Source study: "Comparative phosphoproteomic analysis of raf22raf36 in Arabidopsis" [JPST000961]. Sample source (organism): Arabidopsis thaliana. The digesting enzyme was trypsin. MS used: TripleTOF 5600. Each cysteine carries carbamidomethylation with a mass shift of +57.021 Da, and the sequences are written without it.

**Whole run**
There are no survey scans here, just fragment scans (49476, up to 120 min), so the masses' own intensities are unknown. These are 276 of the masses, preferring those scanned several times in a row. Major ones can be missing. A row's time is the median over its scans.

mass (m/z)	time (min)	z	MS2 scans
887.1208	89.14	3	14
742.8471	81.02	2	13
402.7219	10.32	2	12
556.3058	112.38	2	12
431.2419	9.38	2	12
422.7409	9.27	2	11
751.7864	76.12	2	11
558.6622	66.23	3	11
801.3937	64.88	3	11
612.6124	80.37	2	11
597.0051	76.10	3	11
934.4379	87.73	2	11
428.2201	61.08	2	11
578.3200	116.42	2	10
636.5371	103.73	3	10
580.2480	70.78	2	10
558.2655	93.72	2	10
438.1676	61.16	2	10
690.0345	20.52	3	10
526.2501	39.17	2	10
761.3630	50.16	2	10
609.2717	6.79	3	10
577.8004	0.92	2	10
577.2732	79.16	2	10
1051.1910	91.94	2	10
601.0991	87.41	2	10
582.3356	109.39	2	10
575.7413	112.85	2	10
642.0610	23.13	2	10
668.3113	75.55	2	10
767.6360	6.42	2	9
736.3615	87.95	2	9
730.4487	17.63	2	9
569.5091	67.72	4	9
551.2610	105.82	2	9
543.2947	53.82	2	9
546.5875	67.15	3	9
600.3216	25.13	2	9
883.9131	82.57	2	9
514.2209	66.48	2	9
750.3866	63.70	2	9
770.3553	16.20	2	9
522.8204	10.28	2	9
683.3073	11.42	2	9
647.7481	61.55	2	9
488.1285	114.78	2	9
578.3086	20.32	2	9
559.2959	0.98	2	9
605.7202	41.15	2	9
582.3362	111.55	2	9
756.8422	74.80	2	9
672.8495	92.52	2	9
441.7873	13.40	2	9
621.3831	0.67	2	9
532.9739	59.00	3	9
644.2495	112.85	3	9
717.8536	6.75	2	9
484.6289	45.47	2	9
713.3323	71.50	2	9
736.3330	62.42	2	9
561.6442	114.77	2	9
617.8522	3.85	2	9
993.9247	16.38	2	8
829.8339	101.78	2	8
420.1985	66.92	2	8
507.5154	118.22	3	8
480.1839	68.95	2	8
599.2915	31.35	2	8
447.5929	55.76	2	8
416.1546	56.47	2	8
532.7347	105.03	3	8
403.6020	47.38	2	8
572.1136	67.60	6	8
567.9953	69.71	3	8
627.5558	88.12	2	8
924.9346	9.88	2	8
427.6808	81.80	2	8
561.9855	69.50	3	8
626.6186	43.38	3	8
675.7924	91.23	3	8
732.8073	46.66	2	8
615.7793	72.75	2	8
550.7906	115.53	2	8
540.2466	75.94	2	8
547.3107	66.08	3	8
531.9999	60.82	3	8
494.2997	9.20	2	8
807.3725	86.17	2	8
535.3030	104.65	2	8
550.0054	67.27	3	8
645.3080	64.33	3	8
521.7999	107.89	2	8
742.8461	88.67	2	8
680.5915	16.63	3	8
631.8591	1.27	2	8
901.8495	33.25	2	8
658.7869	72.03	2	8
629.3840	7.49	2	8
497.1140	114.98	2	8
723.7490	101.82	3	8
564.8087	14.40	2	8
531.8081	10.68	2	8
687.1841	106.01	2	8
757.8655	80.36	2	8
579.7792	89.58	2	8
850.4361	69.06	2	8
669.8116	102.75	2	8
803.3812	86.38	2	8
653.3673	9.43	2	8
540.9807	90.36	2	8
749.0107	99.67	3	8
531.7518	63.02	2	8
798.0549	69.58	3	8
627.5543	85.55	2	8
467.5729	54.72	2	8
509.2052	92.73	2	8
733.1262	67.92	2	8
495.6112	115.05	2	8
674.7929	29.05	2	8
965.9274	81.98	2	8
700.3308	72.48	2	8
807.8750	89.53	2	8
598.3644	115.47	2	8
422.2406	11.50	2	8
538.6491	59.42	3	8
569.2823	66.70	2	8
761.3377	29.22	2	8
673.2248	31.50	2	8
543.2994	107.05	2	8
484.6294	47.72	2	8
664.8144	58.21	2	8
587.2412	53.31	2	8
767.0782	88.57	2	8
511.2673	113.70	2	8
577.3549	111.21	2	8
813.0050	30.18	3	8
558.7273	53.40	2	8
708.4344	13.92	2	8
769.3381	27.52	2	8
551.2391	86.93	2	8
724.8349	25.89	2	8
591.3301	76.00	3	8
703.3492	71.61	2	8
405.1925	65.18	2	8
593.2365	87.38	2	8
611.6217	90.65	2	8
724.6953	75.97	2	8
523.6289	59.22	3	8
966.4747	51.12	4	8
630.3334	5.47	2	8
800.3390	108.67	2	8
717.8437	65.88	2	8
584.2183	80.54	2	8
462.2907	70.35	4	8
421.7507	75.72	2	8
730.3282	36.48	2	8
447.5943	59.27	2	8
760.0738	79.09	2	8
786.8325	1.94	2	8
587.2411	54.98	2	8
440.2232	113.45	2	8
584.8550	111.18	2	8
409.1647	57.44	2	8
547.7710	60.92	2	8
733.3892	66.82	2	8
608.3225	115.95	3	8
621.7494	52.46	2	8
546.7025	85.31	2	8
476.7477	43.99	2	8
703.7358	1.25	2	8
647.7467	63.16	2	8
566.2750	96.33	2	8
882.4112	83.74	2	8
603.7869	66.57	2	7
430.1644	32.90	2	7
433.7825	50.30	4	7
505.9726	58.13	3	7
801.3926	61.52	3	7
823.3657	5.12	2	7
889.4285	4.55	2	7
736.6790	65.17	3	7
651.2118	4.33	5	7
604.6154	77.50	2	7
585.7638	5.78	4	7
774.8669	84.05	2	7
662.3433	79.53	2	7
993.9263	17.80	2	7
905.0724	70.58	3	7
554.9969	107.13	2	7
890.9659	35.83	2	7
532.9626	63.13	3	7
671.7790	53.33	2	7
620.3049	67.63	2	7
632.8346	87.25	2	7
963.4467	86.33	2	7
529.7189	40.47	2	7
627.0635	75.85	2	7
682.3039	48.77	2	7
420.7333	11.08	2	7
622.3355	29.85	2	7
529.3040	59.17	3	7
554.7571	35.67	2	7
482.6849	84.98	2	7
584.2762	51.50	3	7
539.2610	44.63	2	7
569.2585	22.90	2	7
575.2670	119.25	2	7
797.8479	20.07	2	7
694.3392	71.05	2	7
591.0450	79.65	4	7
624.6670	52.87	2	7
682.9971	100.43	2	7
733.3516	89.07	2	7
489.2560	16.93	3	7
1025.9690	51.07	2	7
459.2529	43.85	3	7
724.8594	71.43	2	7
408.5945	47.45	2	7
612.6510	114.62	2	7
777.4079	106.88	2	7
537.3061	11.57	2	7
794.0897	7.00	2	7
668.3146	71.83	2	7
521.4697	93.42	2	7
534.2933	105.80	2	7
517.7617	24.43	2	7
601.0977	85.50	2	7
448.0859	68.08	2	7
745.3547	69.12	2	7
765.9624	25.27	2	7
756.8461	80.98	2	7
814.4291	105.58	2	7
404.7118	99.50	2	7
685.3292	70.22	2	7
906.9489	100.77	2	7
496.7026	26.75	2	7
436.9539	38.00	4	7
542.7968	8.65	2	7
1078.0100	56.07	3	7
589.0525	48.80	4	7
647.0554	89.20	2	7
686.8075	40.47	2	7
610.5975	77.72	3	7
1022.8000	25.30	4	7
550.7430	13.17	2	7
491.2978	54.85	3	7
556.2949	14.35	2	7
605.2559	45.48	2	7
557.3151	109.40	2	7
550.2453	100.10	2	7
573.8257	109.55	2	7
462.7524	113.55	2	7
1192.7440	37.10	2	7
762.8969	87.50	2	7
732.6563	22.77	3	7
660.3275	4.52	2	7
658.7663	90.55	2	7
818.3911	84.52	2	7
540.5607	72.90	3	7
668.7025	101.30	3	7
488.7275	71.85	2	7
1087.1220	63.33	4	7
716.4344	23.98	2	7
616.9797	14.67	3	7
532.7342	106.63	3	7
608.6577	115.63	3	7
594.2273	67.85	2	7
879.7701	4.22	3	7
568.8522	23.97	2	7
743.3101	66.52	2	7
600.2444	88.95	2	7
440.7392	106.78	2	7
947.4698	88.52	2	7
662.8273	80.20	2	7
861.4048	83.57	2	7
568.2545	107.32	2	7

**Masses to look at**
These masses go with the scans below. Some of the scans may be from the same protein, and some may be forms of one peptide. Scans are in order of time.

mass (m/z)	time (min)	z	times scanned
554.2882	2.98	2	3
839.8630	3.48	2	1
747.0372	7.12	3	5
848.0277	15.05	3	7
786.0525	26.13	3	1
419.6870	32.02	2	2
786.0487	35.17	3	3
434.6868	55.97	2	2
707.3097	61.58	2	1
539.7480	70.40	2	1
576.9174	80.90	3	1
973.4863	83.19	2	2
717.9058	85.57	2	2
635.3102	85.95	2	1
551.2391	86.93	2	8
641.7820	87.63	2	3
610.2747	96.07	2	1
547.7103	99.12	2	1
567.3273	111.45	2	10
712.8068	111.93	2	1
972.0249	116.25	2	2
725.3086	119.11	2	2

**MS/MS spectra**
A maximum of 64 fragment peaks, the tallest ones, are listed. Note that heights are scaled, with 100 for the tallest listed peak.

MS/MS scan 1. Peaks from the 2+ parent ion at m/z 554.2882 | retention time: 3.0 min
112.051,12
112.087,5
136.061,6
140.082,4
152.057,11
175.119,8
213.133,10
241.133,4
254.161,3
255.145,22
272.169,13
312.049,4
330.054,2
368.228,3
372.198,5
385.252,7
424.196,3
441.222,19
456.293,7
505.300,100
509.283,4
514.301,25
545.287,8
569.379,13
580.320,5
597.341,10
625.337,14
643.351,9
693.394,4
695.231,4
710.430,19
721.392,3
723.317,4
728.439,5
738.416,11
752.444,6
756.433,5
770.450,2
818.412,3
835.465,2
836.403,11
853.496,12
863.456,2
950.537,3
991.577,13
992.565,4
Candidate peptides:
1) RTNS[Phospho]LALPR (prob. 0.98)
Fragment matches:
112.051,12 ?
112.087,5 imm. R-NH3
136.061,6 ?
140.082,4 ?
152.057,11 ?
175.119,8 y1
213.133,10 ?
241.133,4 b2-NH3
254.161,3 y2-H2O
255.145,22 y2-NH3
272.169,13 y2
312.049,4 ?
330.054,2 ?
368.228,3 y3-NH3
372.198,5 b3
385.252,7 y3
424.196,3 ?
441.222,19 b4-H3PO4
456.293,7 y4
505.300,100 parent-H3PO4^2+
509.283,4 ?
514.301,25 ?
545.287,8 parent-H2O^2+
569.379,13 y5
580.320,5 ?
597.341,10 ?
625.337,14 b6-H3PO4
643.351,9 ?
693.394,4 ?
695.231,4 ?
710.430,19 ?
721.392,3 ?
723.317,4 b6
728.439,5 ?
738.416,11 b7-H3PO4
752.444,6 y7-H3PO4
756.433,5 ?
770.450,2 ?
818.412,3 ?
835.465,2 ?
836.403,11 b7
853.496,12 y8-H3PO4
863.456,2 ?
950.537,3 ?
991.577,13 ?
992.565,4 ?

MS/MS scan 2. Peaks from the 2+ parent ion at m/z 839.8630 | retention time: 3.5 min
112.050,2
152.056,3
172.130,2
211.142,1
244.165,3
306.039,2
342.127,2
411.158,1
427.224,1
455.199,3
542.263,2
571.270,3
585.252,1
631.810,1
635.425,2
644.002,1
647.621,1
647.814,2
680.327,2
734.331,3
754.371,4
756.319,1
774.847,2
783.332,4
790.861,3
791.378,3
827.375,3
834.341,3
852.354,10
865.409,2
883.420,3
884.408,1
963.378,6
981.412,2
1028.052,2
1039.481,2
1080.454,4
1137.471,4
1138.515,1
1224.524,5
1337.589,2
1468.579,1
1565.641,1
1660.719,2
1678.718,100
Candidate peptides:
1) LPDESGVEPTENS[Phospho]PK (prob. 0.99)
Fragment matches:
112.050,2 ?
152.056,3 ?
172.130,2 ?
211.142,1 b2
244.165,3 y2
306.039,2 ?
342.127,2 internal-PDE
411.158,1 y3
427.224,1 y4-H3PO4
455.199,3 ?
542.263,2 ?
571.270,3 ?
585.252,1 internal-PDESGV
631.810,1 ?
635.425,2 ?
644.002,1 ?
647.621,1 ?
647.814,2 ?
680.327,2 b7-H2O
734.331,3 y14-H3PO4^2+
754.371,4 y7-H3PO4
756.319,1 ?
774.847,2 ?
783.332,4 y14^2+
790.861,3 parent-H3PO4^2+
791.378,3 ?
827.375,3 b8
834.341,3 y7-H2O
852.354,10 y7
865.409,2 ?
883.420,3 y8-H3PO4
884.408,1 ?
963.378,6 y8-H2O
981.412,2 ?
1028.052,2 ?
1039.481,2 ?
1080.454,4 y9
1137.471,4 y10
1138.515,1 ?
1224.524,5 y11
1337.589,2 b13-H3PO4
1468.579,1 y13
1565.641,1 y14
1660.719,2 ?
1678.718,100 parent

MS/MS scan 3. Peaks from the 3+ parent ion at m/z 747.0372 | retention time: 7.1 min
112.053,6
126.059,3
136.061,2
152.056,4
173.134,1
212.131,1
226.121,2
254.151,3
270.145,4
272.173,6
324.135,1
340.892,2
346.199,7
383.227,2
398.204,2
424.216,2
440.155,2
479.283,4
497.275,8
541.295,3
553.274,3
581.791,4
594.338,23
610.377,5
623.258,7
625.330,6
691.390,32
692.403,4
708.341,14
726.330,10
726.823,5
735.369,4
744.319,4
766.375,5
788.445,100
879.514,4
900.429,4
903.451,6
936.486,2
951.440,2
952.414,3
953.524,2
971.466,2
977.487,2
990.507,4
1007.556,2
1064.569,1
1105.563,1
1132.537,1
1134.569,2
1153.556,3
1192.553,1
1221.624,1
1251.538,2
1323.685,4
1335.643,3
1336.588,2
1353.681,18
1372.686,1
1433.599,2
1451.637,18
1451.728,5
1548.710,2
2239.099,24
Candidate peptides:
1) LSS[Phospho]IARPTAQGSSDPPPPQPR (prob. 0.60)
2) LS[Phospho]SIARPTAQGSSDPPPPQPR (prob. 0.35)
Fragment matches (top candidate):
112.053,6 ?
126.059,3 ?
136.061,2 ?
152.056,4 ?
173.134,1 ?
212.131,1 ?
226.121,2 internal-PQ
254.151,3 ?
270.145,4 b3-H3PO4
272.173,6 y2
324.135,1 ?
340.892,2 ?
346.199,7 y6^2+
383.227,2 b4-H3PO4
398.204,2 internal-PTAQ
424.216,2 ?
440.155,2 ?
479.283,4 ?
497.275,8 y4
541.295,3 ?
553.274,3 b10^2+
581.791,4 b11^2+
594.338,23 y5
610.377,5 b6-H3PO4
623.258,7 ?
625.330,6 ?
691.390,32 y6
692.403,4 ?
708.341,14 b6
726.330,10 b14^2+
726.823,5 ?
735.369,4 ?
744.319,4 ?
766.375,5 y15^2+
788.445,100 y7
879.514,4 b9-H3PO4
900.429,4 ?
903.451,6 y8
936.486,2 y18^2+
951.440,2 ?
952.414,3 ?
953.524,2 ?
971.466,2 ?
977.487,2 b9
990.507,4 y9
1007.556,2 b10-H3PO4
1064.569,1 b11-H3PO4
1105.563,1 ?
1132.537,1 ?
1134.569,2 y11
1153.556,3 ?
1192.553,1 ?
1221.624,1 ?
1251.538,2 ?
1323.685,4 ?
1335.643,3 ?
1336.588,2 ?
1353.681,18 b14-H3PO4
1372.686,1 ?
1433.599,2 ?
1451.637,18 b14
1451.728,5 ?
1548.710,2 b15
2239.099,24 parent

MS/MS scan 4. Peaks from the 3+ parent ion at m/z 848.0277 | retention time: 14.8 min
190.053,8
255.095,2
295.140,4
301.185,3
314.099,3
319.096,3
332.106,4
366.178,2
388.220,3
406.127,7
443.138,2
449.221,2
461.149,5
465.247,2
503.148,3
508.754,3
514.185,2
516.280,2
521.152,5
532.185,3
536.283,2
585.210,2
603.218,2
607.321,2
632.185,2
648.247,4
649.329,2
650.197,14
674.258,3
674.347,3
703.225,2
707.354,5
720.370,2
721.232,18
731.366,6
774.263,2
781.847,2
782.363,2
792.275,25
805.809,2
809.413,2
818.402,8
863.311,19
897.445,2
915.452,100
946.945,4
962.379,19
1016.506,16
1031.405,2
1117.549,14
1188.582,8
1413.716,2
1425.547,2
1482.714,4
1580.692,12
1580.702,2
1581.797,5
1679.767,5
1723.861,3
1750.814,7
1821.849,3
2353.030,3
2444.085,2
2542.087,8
Candidate peptides:
1) [Acetyl]-M[Oxidation]ESDEAAAVS[Phospho]PQATTPSGGTGASGPK (prob. 0.99)
Fragment matches:
190.053,8 b1
255.095,2 ?
295.140,4 ?
301.185,3 y3
314.099,3 ?
319.096,3 b2
332.106,4 ?
366.178,2 ?
388.220,3 y4
406.127,7 b3
443.138,2 ?
449.221,2 y11-H2O^2+
461.149,5 internal-ESDE
465.247,2 ?
503.148,3 b4-H2O
508.754,3 y12^2+
514.185,2 ?
516.280,2 y6
521.152,5 b4
532.185,3 ?
536.283,2 ?
585.210,2 ?
603.218,2 ?
607.321,2 ?
632.185,2 b5-H2O
648.247,4 ?
649.329,2 ?
650.197,14 b5
674.258,3 ?
674.347,3 y8
703.225,2 b6-H2O
707.354,5 y16^2+
720.370,2 ?
721.232,18 b6
731.366,6 y9
774.263,2 b7-H2O
781.847,2 y17-H2O^2+
782.363,2 ?
792.275,25 b7
805.809,2 ?
809.413,2 ?
818.402,8 y10
863.311,19 b8
897.445,2 y11-H2O
915.452,100 y11
946.945,4 y21^2+
962.379,19 b9
1016.506,16 y12
1031.405,2 b10-H3PO4
1117.549,14 y13
1188.582,8 y14
1413.716,2 y16
1425.547,2 b13
1482.714,4 y17-H3PO4
1580.692,12 y17
1580.702,2 ?
1581.797,5 y18-H3PO4
1679.767,5 y18
1723.861,3 y20-H3PO4
1750.814,7 y19
1821.849,3 y20
2353.030,3 y25
2444.085,2 ?
2542.087,8 ?

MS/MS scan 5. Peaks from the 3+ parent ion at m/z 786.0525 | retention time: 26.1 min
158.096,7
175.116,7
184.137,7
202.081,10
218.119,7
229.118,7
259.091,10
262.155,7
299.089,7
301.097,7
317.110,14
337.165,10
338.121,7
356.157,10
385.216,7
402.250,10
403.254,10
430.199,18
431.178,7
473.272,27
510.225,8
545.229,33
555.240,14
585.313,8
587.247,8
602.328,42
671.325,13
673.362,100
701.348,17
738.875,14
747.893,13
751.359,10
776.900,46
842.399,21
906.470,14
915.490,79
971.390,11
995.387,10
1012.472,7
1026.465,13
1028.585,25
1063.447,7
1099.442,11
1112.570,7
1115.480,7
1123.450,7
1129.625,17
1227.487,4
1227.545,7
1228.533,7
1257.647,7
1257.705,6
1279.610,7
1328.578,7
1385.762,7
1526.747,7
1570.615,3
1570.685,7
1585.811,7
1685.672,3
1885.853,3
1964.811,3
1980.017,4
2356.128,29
Candidate peptides:
1) NSDIDPQ[Deamidated]EAQQTLEIAEANLR (prob. 0.80)
Fragment matches:
158.096,7 ?
175.116,7 y1
184.137,7 ?
202.081,10 b2
218.119,7 ?
229.118,7 internal-DI
259.091,10 internal-Q[Deamidated]E
262.155,7 ?
299.089,7 ?
301.097,7 ?
317.110,14 b3
337.165,10 ?
338.121,7 ?
356.157,10 ?
385.216,7 y3-NH3
402.250,10 y3
403.254,10 ?
430.199,18 b4
431.178,7 internal-SDID
473.272,27 ?
510.225,8 ?
545.229,33 b5
555.240,14 internal-PQ[Deamidated]EAQ
585.313,8 ?
587.247,8 ?
602.328,42 y5
671.325,13 ?
673.362,100 y6
701.348,17 ?
738.875,14 ?
747.893,13 ?
751.359,10 ?
776.900,46 ?
842.399,21 ?
906.470,14 y16^2+
915.490,79 y8
971.390,11 b9
995.387,10 ?
1012.472,7 ?
1026.465,13 ?
1028.585,25 y9
1063.447,7 ?
1099.442,11 b10
1112.570,7 ?
1115.480,7 ?
1123.450,7 ?
1129.625,17 y10
1227.487,4 ?
1227.545,7 ?
1228.533,7 ?
1257.647,7 ?
1257.705,6 ?
1279.610,7 ?
1328.578,7 b12
1385.762,7 y12
1526.747,7 ?
1570.615,3 ?
1570.685,7 b14
1585.811,7 y14
1685.672,3 ?
1885.853,3 ?
1964.811,3 ?
1980.017,4 ?
2356.128,29 parent

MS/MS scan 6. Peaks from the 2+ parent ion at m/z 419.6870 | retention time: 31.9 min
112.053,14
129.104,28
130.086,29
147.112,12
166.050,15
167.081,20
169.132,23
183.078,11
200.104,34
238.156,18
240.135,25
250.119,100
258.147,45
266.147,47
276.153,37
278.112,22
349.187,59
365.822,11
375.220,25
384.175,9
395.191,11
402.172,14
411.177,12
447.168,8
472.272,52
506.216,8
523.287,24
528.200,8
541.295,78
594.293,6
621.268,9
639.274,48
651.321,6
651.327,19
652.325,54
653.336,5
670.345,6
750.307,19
Candidate peptides:
1) AQS[Phospho]PVEK (prob. 0.99)
Fragment matches:
112.053,14 ?
129.104,28 ?
130.086,29 y1-NH3
147.112,12 y1
166.050,15 ?
167.081,20 ?
169.132,23 ?
183.078,11 b2-NH3
200.104,34 b2
238.156,18 ?
240.135,25 ?
250.119,100 ?
258.147,45 y2-H2O
266.147,47 ?
276.153,37 y2
278.112,22 ?
349.187,59 ?
365.822,11 ?
375.220,25 y3
384.175,9 y6^2+
395.191,11 ?
402.172,14 ?
411.177,12 parent-NH3^2+
447.168,8 ?
472.272,52 y4
506.216,8 ?
523.287,24 ?
528.200,8 ?
541.295,78 y5-H3PO4
594.293,6 b6-H3PO4
621.268,9 y5-H2O
639.274,48 y5
651.321,6 ?
651.327,19 ?
652.325,54 ?
653.336,5 ?
670.345,6 ?
750.307,19 y6-NH3

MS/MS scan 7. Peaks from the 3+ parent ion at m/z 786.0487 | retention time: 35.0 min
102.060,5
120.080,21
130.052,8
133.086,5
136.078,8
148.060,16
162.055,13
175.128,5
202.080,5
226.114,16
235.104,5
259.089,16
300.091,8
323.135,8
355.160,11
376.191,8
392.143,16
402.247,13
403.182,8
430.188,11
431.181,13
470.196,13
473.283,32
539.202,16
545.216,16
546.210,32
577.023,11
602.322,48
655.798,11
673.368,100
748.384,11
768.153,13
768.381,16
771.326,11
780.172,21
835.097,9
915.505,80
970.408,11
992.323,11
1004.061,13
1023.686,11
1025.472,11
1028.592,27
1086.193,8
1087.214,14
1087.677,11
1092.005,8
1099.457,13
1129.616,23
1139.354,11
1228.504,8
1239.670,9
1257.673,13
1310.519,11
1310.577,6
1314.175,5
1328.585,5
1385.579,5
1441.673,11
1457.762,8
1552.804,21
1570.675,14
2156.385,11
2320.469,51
Candidate peptides:
1) NSDIDPQEAQ[Deamidated]QTLEIAEANLR (prob. 0.85)
2) NSDIDPQEAQQTLEIAEANLR selected as M+1 (prob. 0.05)
Fragment matches (top candidate):
102.060,5 ?
120.080,21 ?
130.052,8 ?
133.086,5 ?
136.078,8 ?
148.060,16 ?
162.055,13 ?
175.128,5 ?
202.080,5 b2
226.114,16 ?
235.104,5 ?
259.089,16 ?
300.091,8 ?
323.135,8 ?
355.160,11 internal-PQE
376.191,8 ?
392.143,16 ?
402.247,13 y3
403.182,8 ?
430.188,11 b4
431.181,13 ?
470.196,13 ?
473.283,32 y4
539.202,16 ?
545.216,16 b5
546.210,32 ?
577.023,11 ?
602.322,48 y5
655.798,11 ?
673.368,100 y6
748.384,11 ?
768.153,13 ?
768.381,16 ?
771.326,11 ?
780.172,21 ?
835.097,9 ?
915.505,80 y8
970.408,11 b9
992.323,11 ?
1004.061,13 ?
1023.686,11 ?
1025.472,11 ?
1028.592,27 y9
1086.193,8 ?
1087.214,14 ?
1087.677,11 ?
1092.005,8 ?
1099.457,13 b10
1129.616,23 y10
1139.354,11 ?
1228.504,8 ?
1239.670,9 y11-H2O
1257.673,13 y11
1310.519,11 ?
1310.577,6 ?
1314.175,5 ?
1328.585,5 b12
1385.579,5 ?
1441.673,11 b13
1457.762,8 y13
1552.804,21 ?
1570.675,14 b14
2156.385,11 ?
2320.469,51 ?

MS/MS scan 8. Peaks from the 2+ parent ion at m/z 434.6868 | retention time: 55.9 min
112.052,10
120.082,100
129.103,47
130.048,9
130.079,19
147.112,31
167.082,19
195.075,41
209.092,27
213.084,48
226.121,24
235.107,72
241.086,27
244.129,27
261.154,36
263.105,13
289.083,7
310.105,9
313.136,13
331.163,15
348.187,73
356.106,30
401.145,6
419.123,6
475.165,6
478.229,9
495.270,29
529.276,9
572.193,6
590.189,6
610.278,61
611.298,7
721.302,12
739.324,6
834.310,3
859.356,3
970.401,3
Candidate peptides:
1) EEDFSNK (prob. 0.99)
Fragment matches:
112.052,10 ?
120.082,100 imm. F
129.103,47 ?
130.048,9 ?
130.079,19 ?
147.112,31 y1
167.082,19 ?
195.075,41 ?
209.092,27 ?
213.084,48 ?
226.121,24 ?
235.107,72 internal-FS
241.086,27 ?
244.129,27 y2-NH3
261.154,36 y2
263.105,13 ?
289.083,7 ?
310.105,9 ?
313.136,13 ?
331.163,15 y3-NH3
348.187,73 y3
356.106,30 b3-H2O
401.145,6 ?
419.123,6 ?
475.165,6 ?
478.229,9 y4-NH3
495.270,29 ?
529.276,9 ?
572.193,6 ?
590.189,6 ?
610.278,61 y5
611.298,7 ?
721.302,12 y6-H2O
739.324,6 y6
834.310,3 ?
859.356,3 ?
970.401,3 ?

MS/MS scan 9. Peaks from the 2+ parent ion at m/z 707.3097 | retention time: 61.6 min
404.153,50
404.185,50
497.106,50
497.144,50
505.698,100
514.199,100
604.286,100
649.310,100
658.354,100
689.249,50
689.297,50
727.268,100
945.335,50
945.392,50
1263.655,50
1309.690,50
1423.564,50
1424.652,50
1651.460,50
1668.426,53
Candidate peptides: no confident match

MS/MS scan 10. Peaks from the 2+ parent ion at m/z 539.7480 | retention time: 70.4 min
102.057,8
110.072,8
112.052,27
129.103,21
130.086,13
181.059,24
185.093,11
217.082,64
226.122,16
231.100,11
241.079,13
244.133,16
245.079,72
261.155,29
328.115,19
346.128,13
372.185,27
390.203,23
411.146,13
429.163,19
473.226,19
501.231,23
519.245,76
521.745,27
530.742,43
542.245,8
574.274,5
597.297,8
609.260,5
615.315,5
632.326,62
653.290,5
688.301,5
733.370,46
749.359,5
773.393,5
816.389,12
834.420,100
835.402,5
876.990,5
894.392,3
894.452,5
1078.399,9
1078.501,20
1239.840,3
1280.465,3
Candidate peptides:
1) DETTIEENK (prob. 0.99)
Fragment matches:
102.057,8 ?
110.072,8 ?
112.052,27 ?
129.103,21 y1-H2O
130.086,13 y1-NH3
181.059,24 ?
185.093,11 ?
217.082,64 a2
226.122,16 ?
231.100,11 internal-ET
241.079,13 ?
244.133,16 y2-NH3
245.079,72 b2
261.155,29 y2
328.115,19 b3-H2O
346.128,13 b3
372.185,27 y3-H2O
390.203,23 y3
411.146,13 ?
429.163,19 b4-H2O
473.226,19 y8-H2O^2+
501.231,23 y4-H2O
519.245,76 y4
521.745,27 ?
530.742,43 parent-H2O^2+
542.245,8 b5-H2O
574.274,5 ?
597.297,8 ?
609.260,5 ?
615.315,5 ?
632.326,62 y5
653.290,5 ?
688.301,5 ?
733.370,46 y6
749.359,5 ?
773.393,5 ?
816.389,12 ?
834.420,100 y7
835.402,5 ?
876.990,5 ?
894.392,3 ?
894.452,5 ?
1078.399,9 ?
1078.501,20 parent
1239.840,3 ?
1280.465,3 ?

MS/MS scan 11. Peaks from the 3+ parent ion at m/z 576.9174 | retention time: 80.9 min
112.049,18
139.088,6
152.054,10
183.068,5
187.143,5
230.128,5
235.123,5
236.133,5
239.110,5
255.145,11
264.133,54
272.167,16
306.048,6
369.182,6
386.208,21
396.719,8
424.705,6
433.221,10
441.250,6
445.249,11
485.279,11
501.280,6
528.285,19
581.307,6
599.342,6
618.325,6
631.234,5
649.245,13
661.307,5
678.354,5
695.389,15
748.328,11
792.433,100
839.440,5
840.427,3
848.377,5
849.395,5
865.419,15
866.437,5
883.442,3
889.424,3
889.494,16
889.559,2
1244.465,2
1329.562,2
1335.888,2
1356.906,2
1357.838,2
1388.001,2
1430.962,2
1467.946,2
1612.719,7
Candidate peptides:
1) M[Oxidation]KEEDVS[Phospho]SQNVNPR (prob. 0.50)
2) M[Oxidation]KEEDVSS[Phospho]QNVNPR (prob. 0.40)
Fragment matches (top candidate):
112.049,18 ?
139.088,6 ?
152.054,10 ?
183.068,5 ?
187.143,5 ?
230.128,5 ?
235.123,5 ?
236.133,5 ?
239.110,5 ?
255.145,11 y2-NH3
264.133,54 ?
272.167,16 y2
306.048,6 ?
369.182,6 y3-NH3
386.208,21 y3
396.719,8 ?
424.705,6 ?
433.221,10 ?
441.250,6 ?
445.249,11 ?
485.279,11 y4
501.280,6 ?
528.285,19 ?
581.307,6 ?
599.342,6 ?
618.325,6 ?
631.234,5 b5-H2O
649.245,13 b5
661.307,5 ?
678.354,5 ?
695.389,15 ?
748.328,11 b6
792.433,100 ?
839.440,5 ?
840.427,3 ?
848.377,5 ?
849.395,5 ?
865.419,15 ?
866.437,5 ?
883.442,3 y8-H3PO4
889.424,3 ?
889.494,16 ?
889.559,2 ?
1244.465,2 b10
1329.562,2 ?
1335.888,2 ?
1356.906,2 ?
1357.838,2 ?
1388.001,2 ?
1430.962,2 ?
1467.946,2 ?
1612.719,7 ?

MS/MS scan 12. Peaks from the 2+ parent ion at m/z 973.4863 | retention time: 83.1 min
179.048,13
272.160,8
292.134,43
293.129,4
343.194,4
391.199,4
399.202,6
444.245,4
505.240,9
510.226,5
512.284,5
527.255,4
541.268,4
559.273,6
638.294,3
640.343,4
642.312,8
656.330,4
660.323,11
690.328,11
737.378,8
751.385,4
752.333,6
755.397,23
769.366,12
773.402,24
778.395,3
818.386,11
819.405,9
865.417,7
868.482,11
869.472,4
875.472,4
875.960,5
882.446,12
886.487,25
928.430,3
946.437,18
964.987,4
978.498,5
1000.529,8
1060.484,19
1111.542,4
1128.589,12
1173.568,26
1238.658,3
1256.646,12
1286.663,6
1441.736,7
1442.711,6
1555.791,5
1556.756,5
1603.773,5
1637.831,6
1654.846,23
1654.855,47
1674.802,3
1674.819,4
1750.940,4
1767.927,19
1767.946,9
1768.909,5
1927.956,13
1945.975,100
Candidate peptides:
1) TAVATDTILNQQGQNVIC (prob. 0.99)
Fragment matches:
179.048,13 y1
272.160,8 b3
292.134,43 y2
293.129,4 ?
343.194,4 b4
391.199,4 y3
399.202,6 internal-GQNV
444.245,4 b5
505.240,9 y4
510.226,5 ?
512.284,5 ?
527.255,4 ?
541.268,4 b6-H2O
559.273,6 b6
638.294,3 ?
640.343,4 ?
642.312,8 b7-H2O
656.330,4 ?
660.323,11 b7
690.328,11 y6
737.378,8 ?
751.385,4 ?
752.333,6 ?
755.397,23 b8-H2O
769.366,12 ?
773.402,24 b8
778.395,3 ?
818.386,11 y7
819.405,9 ?
865.417,7 ?
868.482,11 b9-H2O
869.472,4 ?
875.472,4 ?
875.960,5 ?
882.446,12 ?
886.487,25 b9
928.430,3 ?
946.437,18 y8
964.987,4 parent-NH3^2+
978.498,5 ?
1000.529,8 b10
1060.484,19 y9
1111.542,4 b11-NH3
1128.589,12 b11
1173.568,26 y10
1238.658,3 b12-H2O
1256.646,12 b12
1286.663,6 y11
1441.736,7 b14
1442.711,6 ?
1555.791,5 b15
1556.756,5 ?
1603.773,5 y14
1637.831,6 b16-NH3
1654.846,23 b16
1654.855,47 ?
1674.802,3 ?
1674.819,4 y15
1750.940,4 ?
1767.927,19 b17
1767.946,9 ?
1768.909,5 ?
1927.956,13 ?
1945.975,100 parent

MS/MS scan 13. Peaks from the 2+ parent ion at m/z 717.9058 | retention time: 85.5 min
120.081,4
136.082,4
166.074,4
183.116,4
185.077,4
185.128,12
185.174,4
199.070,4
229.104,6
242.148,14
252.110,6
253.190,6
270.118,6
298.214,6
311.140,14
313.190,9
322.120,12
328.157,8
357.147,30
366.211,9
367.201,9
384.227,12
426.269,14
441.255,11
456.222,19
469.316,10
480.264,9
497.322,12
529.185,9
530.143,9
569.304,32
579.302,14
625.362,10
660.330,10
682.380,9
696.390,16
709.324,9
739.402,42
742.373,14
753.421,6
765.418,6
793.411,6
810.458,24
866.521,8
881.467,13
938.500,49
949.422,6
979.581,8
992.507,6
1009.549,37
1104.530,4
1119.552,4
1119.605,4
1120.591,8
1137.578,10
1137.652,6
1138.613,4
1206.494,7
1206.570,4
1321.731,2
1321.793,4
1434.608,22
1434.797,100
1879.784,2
Candidate peptides:
1) IAIQAGAAGIIVSNH (prob. 0.99)
Fragment matches:
120.081,4 ?
136.082,4 ?
166.074,4 ?
183.116,4 ?
185.077,4 ?
185.128,12 b2
185.174,4 ?
199.070,4 ?
229.104,6 ?
242.148,14 internal-IQ
252.110,6 y2-H2O
253.190,6 ?
270.118,6 y2
298.214,6 b3
311.140,14 ?
313.190,9 ?
322.120,12 ?
328.157,8 internal-QAGA
357.147,30 y3
366.211,9 ?
367.201,9 ?
384.227,12 ?
426.269,14 b4
441.255,11 ?
456.222,19 y4
469.316,10 ?
480.264,9 ?
497.322,12 ?
529.185,9 ?
530.143,9 ?
569.304,32 y5
579.302,14 ?
625.362,10 b7
660.330,10 ?
682.380,9 y6
696.390,16 ?
709.324,9 ?
739.402,42 y7
742.373,14 ?
753.421,6 b9
765.418,6 ?
793.411,6 y8-NH3
810.458,24 y8
866.521,8 b10
881.467,13 y9
938.500,49 y10
949.422,6 ?
979.581,8 b11
992.507,6 y11-NH3
1009.549,37 y11
1104.530,4 ?
1119.552,4 ?
1119.605,4 y12-H2O
1120.591,8 y12-NH3
1137.578,10 ?
1137.652,6 ?
1138.613,4 ?
1206.494,7 ?
1206.570,4 ?
1321.731,2 y14
1321.793,4 ?
1434.608,22 ?
1434.797,100 parent
1879.784,2 ?

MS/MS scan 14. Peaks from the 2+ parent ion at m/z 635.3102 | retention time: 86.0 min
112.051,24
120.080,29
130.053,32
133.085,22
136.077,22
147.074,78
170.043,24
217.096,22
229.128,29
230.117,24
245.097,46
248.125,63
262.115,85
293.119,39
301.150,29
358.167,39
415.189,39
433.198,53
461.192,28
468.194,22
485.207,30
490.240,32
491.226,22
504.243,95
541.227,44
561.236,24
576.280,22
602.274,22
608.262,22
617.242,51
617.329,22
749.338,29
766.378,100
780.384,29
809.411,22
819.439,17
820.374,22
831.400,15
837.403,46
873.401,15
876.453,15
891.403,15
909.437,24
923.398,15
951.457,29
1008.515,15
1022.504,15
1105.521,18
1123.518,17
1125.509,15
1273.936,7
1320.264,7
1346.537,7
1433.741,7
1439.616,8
Candidate peptides:
1) FNVEYIAGGATQ (prob. 0.99)
Fragment matches:
112.051,24 ?
120.080,29 imm. F
130.053,32 ?
133.085,22 ?
136.077,22 imm. Y
147.074,78 y1
170.043,24 ?
217.096,22 ?
229.128,29 ?
230.117,24 y2-H2O
245.097,46 ?
248.125,63 y2
262.115,85 b2
293.119,39 ?
301.150,29 y3-H2O
358.167,39 y4-H2O
415.189,39 y5-H2O
433.198,53 y5
461.192,28 ?
468.194,22 ?
485.207,30 ?
490.240,32 ?
491.226,22 ?
504.243,95 y6
541.227,44 ?
561.236,24 ?
576.280,22 ?
602.274,22 ?
608.262,22 ?
617.242,51 ?
617.329,22 y7
749.338,29 b6-NH3
766.378,100 b6
780.384,29 y8
809.411,22 ?
819.439,17 ?
820.374,22 b7-NH3
831.400,15 ?
837.403,46 b7
873.401,15 ?
876.453,15 ?
891.403,15 y9-H2O
909.437,24 y9
923.398,15 ?
951.457,29 b9
1008.515,15 y10
1022.504,15 b10
1105.521,18 b11-H2O
1123.518,17 ?
1125.509,15 ?
1273.936,7 ?
1320.264,7 ?
1346.537,7 ?
1433.741,7 ?
1439.616,8 ?

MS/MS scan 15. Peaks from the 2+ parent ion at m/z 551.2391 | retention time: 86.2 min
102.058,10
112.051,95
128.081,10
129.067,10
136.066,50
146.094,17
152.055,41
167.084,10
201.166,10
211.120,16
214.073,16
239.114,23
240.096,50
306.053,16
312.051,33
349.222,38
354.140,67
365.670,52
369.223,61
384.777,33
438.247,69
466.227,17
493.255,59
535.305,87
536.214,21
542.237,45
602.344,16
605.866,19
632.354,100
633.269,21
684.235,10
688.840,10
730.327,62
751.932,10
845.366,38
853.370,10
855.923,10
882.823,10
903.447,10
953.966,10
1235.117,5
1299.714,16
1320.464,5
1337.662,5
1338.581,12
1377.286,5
Candidate peptides:
1) QQDPPS[Phospho]PPR (prob. 0.99)
Fragment matches:
102.058,10 ?
112.051,95 ?
128.081,10 ?
129.067,10 ?
136.066,50 ?
146.094,17 ?
152.055,41 ?
167.084,10 ?
201.166,10 ?
211.120,16 ?
214.073,16 ?
239.114,23 b2-H2O
240.096,50 b2-NH3
306.053,16 ?
312.051,33 ?
349.222,38 ?
354.140,67 b3-H2O
365.670,52 y6^2+
369.223,61 y3
384.777,33 ?
438.247,69 y4-H3PO4
466.227,17 ?
493.255,59 ?
535.305,87 y5-H3PO4
536.214,21 y4
542.237,45 parent-H2O^2+
602.344,16 ?
605.866,19 ?
632.354,100 y6-H3PO4
633.269,21 y5
684.235,10 ?
688.840,10 ?
730.327,62 y6
751.932,10 ?
845.366,38 y7
853.370,10 ?
855.923,10 ?
882.823,10 ?
903.447,10 ?
953.966,10 ?
1235.117,5 ?
1299.714,16 ?
1320.464,5 ?
1337.662,5 ?
1338.581,12 ?
1377.286,5 ?

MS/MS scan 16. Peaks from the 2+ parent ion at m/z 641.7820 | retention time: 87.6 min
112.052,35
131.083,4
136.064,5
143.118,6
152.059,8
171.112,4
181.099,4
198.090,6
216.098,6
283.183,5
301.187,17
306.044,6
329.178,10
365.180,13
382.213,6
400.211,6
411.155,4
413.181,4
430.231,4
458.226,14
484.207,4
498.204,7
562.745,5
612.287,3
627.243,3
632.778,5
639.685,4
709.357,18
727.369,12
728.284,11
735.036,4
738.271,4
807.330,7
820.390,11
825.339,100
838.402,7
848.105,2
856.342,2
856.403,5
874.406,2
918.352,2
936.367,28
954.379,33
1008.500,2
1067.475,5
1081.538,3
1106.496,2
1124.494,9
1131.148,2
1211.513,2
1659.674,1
Candidate peptides:
1) ASGIEPTESS[Phospho]PK (prob. 0.70)
2) ASGIEPTES[Phospho]SPK (prob. 0.25)
Fragment matches (top candidate):
112.052,35 ?
131.083,4 a2
136.064,5 ?
143.118,6 internal-GI-CO
152.059,8 ?
171.112,4 internal-GI
181.099,4 ?
198.090,6 b3-H2O
216.098,6 b3
283.183,5 ?
301.187,17 a4
306.044,6 ?
329.178,10 b4
365.180,13 ?
382.213,6 ?
400.211,6 y4-H3PO4
411.155,4 ?
413.181,4 y7^2+
430.231,4 a5
458.226,14 b5
484.207,4 ?
498.204,7 y4
562.745,5 y10^2+
612.287,3 ?
627.243,3 y5
632.778,5 parent-H2O^2+
639.685,4 ?
709.357,18 ?
727.369,12 y7-H3PO4
728.284,11 y6
735.036,4 ?
738.271,4 ?
807.330,7 y7-H2O
820.390,11 ?
825.339,100 y7
838.402,7 ?
848.105,2 ?
856.342,2 ?
856.403,5 y8-H3PO4
874.406,2 ?
918.352,2 ?
936.367,28 y8-H2O
954.379,33 y8
1008.500,2 ?
1067.475,5 y9
1081.538,3 ?
1106.496,2 y10-H2O
1124.494,9 y10
1131.148,2 ?
1211.513,2 y11
1659.674,1 ?

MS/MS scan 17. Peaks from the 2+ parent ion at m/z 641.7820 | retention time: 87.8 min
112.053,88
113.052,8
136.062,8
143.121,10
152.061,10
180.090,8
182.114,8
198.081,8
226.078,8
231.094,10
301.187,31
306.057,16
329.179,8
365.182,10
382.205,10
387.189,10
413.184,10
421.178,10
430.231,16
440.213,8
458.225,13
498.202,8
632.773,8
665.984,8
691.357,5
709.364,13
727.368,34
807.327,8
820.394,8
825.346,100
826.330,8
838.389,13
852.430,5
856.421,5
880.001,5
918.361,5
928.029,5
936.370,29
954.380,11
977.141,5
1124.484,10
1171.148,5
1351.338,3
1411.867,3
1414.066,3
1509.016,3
Candidate peptides:
1) ASGIEPTESS[Phospho]PK (prob. 0.65)
2) ASGIEPTES[Phospho]SPK (prob. 0.25)
Fragment matches (top candidate):
112.053,88 ?
113.052,8 ?
136.062,8 ?
143.121,10 ?
152.061,10 ?
180.090,8 ?
182.114,8 ?
198.081,8 ?
226.078,8 ?
231.094,10 ?
301.187,31 a4
306.057,16 ?
329.179,8 b4
365.182,10 ?
382.205,10 ?
387.189,10 internal-SGIE
413.184,10 ?
421.178,10 ?
430.231,16 a5
440.213,8 b5-H2O
458.225,13 b5
498.202,8 y4
632.773,8 parent-H2O^2+
665.984,8 ?
691.357,5 ?
709.364,13 ?
727.368,34 y7-H3PO4
807.327,8 y7-H2O
820.394,8 ?
825.346,100 y7
826.330,8 ?
838.389,13 ?
852.430,5 ?
856.421,5 y8-H3PO4
880.001,5 ?
918.361,5 ?
928.029,5 ?
936.370,29 y8-H2O
954.380,11 y8
977.141,5 ?
1124.484,10 y10
1171.148,5 ?
1351.338,3 ?
1411.867,3 ?
1414.066,3 ?
1509.016,3 ?

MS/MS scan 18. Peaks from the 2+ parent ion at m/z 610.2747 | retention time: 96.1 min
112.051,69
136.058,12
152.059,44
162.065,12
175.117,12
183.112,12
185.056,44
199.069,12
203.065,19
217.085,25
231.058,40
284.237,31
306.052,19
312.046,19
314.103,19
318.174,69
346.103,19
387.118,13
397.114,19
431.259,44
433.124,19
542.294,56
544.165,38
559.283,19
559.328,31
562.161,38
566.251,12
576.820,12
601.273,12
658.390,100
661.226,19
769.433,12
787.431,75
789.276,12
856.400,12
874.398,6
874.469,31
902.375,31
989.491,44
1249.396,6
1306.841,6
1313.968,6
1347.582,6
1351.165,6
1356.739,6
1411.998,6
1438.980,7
Candidate peptides:
1) DDDSEVQIGNK (prob. 0.99)
Fragment matches:
112.051,69 ?
136.058,12 ?
152.059,44 ?
162.065,12 ?
175.117,12 ?
183.112,12 ?
185.056,44 ?
199.069,12 ?
203.065,19 a2
217.085,25 ?
231.058,40 b2
284.237,31 ?
306.052,19 ?
312.046,19 ?
314.103,19 ?
318.174,69 y3
346.103,19 ?
387.118,13 ?
397.114,19 ?
431.259,44 y4
433.124,19 b4
542.294,56 y5-NH3
544.165,38 ?
559.283,19 ?
559.328,31 y5
562.161,38 b5
566.251,12 ?
576.820,12 ?
601.273,12 parent-H2O^2+
658.390,100 y6
661.226,19 b6
769.433,12 y7-H2O
787.431,75 y7
789.276,12 b7
856.400,12 ?
874.398,6 ?
874.469,31 y8
902.375,31 b8
989.491,44 y9
1249.396,6 ?
1306.841,6 ?
1313.968,6 ?
1347.582,6 ?
1351.165,6 ?
1356.739,6 ?
1411.998,6 ?
1438.980,7 ?

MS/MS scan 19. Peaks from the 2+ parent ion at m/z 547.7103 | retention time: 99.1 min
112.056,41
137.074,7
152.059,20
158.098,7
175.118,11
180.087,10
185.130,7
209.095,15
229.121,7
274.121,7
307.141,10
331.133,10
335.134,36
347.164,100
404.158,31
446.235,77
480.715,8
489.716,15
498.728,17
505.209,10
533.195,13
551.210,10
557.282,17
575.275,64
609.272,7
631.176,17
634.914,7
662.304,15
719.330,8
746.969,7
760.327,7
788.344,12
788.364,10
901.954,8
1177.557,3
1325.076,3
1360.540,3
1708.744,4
Candidate peptides:
1) [Gln->pyro-Glu]-QPS[Phospho]GSEVGDR (prob. 0.99)
Fragment matches:
112.056,41 ?
137.074,7 ?
152.059,20 ?
158.098,7 ?
175.118,11 y1
180.087,10 ?
185.130,7 ?
209.095,15 b2
229.121,7 ?
274.121,7 ?
307.141,10 ?
331.133,10 ?
335.134,36 b4-H3PO4
347.164,100 y3
404.158,31 ?
446.235,77 y4
480.715,8 ?
489.716,15 ?
498.728,17 parent-H3PO4^2+
505.209,10 ?
533.195,13 ?
551.210,10 b6-H3PO4
557.282,17 ?
575.275,64 y5
609.272,7 ?
631.176,17 b6-H2O
634.914,7 ?
662.304,15 y6
719.330,8 y7
746.969,7 ?
760.327,7 ?
788.344,12 y8-H3PO4
788.364,10 ?
901.954,8 ?
1177.557,3 ?
1325.076,3 ?
1360.540,3 ?
1708.744,4 ?

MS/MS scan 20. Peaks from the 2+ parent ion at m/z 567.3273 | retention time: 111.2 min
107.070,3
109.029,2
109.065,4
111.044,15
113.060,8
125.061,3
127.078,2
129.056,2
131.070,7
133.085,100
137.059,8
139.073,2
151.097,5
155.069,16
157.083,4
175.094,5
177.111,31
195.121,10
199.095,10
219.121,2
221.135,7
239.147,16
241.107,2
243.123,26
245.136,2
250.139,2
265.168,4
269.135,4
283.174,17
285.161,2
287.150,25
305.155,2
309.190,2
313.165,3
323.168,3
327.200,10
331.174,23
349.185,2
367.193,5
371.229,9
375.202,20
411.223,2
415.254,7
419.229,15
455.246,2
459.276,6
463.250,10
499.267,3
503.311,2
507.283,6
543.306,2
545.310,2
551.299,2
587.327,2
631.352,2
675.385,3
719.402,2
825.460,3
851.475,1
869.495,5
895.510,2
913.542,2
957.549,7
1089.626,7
Candidate peptides: no reliable match

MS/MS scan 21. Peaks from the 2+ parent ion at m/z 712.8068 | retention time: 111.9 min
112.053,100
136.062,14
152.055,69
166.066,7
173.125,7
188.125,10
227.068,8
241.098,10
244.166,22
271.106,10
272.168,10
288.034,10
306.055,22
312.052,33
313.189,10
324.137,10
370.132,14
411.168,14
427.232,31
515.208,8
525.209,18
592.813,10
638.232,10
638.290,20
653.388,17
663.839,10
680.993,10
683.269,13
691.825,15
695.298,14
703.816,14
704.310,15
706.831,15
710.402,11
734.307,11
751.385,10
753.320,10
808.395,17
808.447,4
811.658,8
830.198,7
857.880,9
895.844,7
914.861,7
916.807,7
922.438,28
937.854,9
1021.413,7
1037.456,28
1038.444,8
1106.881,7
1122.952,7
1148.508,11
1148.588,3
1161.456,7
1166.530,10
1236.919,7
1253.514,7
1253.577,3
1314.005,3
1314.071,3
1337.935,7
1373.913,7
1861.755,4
Candidate peptides:
1) GNSEDNGLINS[Phospho]PK (prob. 0.99)
Fragment matches:
112.053,100 ?
136.062,14 ?
152.055,69 ?
166.066,7 ?
173.125,7 ?
188.125,10 ?
227.068,8 ?
241.098,10 b3-H2O
244.166,22 y2
271.106,10 ?
272.168,10 ?
288.034,10 ?
306.055,22 ?
312.052,33 ?
313.189,10 y3-H3PO4
324.137,10 ?
370.132,14 b4-H2O
411.168,14 y3
427.232,31 y4-H3PO4
515.208,8 ?
525.209,18 y4
592.813,10 ?
638.232,10 ?
638.290,20 y5
653.388,17 y6-H3PO4
663.839,10 ?
680.993,10 ?
683.269,13 ?
691.825,15 ?
695.298,14 ?
703.816,14 ?
704.310,15 ?
706.831,15 ?
710.402,11 ?
734.307,11 ?
751.385,10 y6
753.320,10 ?
808.395,17 y7
808.447,4 ?
811.658,8 ?
830.198,7 ?
857.880,9 ?
895.844,7 ?
914.861,7 ?
916.807,7 ?
922.438,28 y8
937.854,9 ?
1021.413,7 ?
1037.456,28 y9
1038.444,8 ?
1106.881,7 ?
1122.952,7 ?
1148.508,11 y10-H2O
1148.588,3 ?
1161.456,7 ?
1166.530,10 y10
1236.919,7 ?
1253.514,7 ?
1253.577,3 ?
1314.005,3 ?
1314.071,3 ?
1337.935,7 ?
1373.913,7 ?
1861.755,4 ?

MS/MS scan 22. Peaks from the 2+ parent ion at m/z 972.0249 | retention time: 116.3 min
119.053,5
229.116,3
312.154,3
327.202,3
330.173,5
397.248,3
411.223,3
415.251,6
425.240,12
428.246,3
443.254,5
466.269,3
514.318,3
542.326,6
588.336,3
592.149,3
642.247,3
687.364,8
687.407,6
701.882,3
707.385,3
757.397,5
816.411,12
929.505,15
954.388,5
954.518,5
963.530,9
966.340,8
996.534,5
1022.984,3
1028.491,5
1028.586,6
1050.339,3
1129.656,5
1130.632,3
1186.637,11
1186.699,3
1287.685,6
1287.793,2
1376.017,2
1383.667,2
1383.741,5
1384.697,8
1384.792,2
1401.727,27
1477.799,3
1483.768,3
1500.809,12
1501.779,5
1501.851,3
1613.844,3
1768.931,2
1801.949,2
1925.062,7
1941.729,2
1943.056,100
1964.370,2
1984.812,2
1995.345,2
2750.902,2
Candidate peptides:
1) EVTIVNTGTVLQ[Deamidated]VGDGIAR (prob. 0.90)
Fragment matches:
119.053,5 ?
229.116,3 b2
312.154,3 b3-H2O
327.202,3 internal-IVN
330.173,5 ?
397.248,3 ?
411.223,3 ?
415.251,6 a4
425.240,12 b4-H2O
428.246,3 ?
443.254,5 b4
466.269,3 ?
514.318,3 ?
542.326,6 b5
588.336,3 ?
592.149,3 ?
642.247,3 ?
687.364,8 ?
687.407,6 ?
701.882,3 ?
707.385,3 ?
757.397,5 b7
816.411,12 y8
929.505,15 y9
954.388,5 ?
954.518,5 ?
963.530,9 parent-NH3^2+
966.340,8 ?
996.534,5 b10-H2O
1022.984,3 ?
1028.491,5 ?
1028.586,6 y10
1050.339,3 ?
1129.656,5 ?
1130.632,3 ?
1186.637,11 y12
1186.699,3 ?
1287.685,6 y13
1287.793,2 ?
1376.017,2 ?
1383.667,2 ?
1383.741,5 y14-H2O
1384.697,8 y14-NH3
1384.792,2 ?
1401.727,27 y14
1477.799,3 ?
1483.768,3 y15-NH3
1500.809,12 y15
1501.779,5 ?
1501.851,3 ?
1613.844,3 ?
1768.931,2 b18
1801.949,2 ?
1925.062,7 ?
1941.729,2 ?
1943.056,100 ?
1964.370,2 ?
1984.812,2 ?
1995.345,2 ?
2750.902,2 ?

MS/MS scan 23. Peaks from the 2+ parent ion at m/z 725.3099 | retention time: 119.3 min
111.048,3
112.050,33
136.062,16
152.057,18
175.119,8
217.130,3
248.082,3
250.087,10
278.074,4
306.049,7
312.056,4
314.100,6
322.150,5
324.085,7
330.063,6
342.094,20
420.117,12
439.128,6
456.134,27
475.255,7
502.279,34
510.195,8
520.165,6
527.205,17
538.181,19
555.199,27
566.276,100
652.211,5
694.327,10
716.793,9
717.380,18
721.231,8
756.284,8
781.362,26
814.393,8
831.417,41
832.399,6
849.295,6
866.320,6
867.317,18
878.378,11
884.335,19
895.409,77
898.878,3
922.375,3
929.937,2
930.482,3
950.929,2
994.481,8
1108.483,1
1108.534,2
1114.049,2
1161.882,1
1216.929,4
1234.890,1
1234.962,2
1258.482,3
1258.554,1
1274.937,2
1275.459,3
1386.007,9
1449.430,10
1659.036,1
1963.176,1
Candidate peptides: no peptide assigned

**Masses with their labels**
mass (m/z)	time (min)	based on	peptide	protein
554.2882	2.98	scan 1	RTNS[Phospho]LALPR	PMI1
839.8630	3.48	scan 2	LPDESGVEPTENS[Phospho]PK	SIT4 phosphatase-associated family protein (F4I6B2)
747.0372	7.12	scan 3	LSS[Phospho]IARPTAQGSSDPPPPQPR (site uncertain)	Putative extensin (Q9ZNU3)
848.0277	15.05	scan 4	[Acetyl]-M[Oxidation]ESDEAAAVS[Phospho]PQATTPSGGTGASGPK	MSI4
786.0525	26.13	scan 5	NSDIDPQ[Deamidated]EAQQTLEIAEANLR (uncertain)	atpE, if the peptide is right
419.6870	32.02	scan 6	AQS[Phospho]PVEK	cyclin-dependent kinase (A0A7G2E4R9)
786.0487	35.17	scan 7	NSDIDPQEAQ[Deamidated]QTLEIAEANLR	atpE
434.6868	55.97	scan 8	EEDFSNK	GSTU20
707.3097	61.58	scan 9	not assigned	-
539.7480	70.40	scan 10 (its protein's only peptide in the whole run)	DETTIEENK	RAD23C (rests on one peptide)
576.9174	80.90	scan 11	M[Oxidation]KEEDVS[Phospho]SQNVNPR (site uncertain)	Uncharacterized protein (A0A654EBN1)
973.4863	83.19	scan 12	TAVATDTILNQQGQNVIC	atpA
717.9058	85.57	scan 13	IAIQAGAAGIIVSNH	GLO1 (or a close relative)
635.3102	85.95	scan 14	FNVEYIAGGATQ	ADK2 (or a close relative)
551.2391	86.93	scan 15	QQDPPS[Phospho]PPR	Putative extensin (Q9ZNU3)
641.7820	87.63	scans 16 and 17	ASGIEPTESS[Phospho]PK (site uncertain)	SIT4 phosphatase-associated family protein (F4I6B2)
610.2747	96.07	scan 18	DDDSEVQIGNK	BIG3
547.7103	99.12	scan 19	[Gln->pyro-Glu]-QPS[Phospho]GSEVGDR	Uncharacterized protein (A0A654EBN1)
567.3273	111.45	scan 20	not assigned	-
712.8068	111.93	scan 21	GNSEDNGLINS[Phospho]PK	PMI2
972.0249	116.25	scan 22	EVTIVNTGTVLQ[Deamidated]VGDGIAR	atpA
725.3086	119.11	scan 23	not assigned	-

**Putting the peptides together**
- Scans 2, 16 and 17: 2 peptides of SIT4 phosphatase-associated family protein (At1g30470, F4I6B2). These scans cover residues 727-753 of its 811 residues.
- Scans 3 and 15: 2 peptides of Putative extensin (At2g46630, Q9ZNU3). These scans cover residues 10-30 and 60-68 of its 394 residues.
- Scans 11 and 19: 2 peptides of Uncharacterized protein (AN1_LOCUS1855, A0A654EBN1). These scans cover residues 1-14 and 461-470 of its 958 residues.
- Scans 12 and 22: 2 peptides of ATP synthase subunit alpha, chloroplastic (atpA, P56757). These scans cover residues 23-41 and 177-194 of its 507 residues.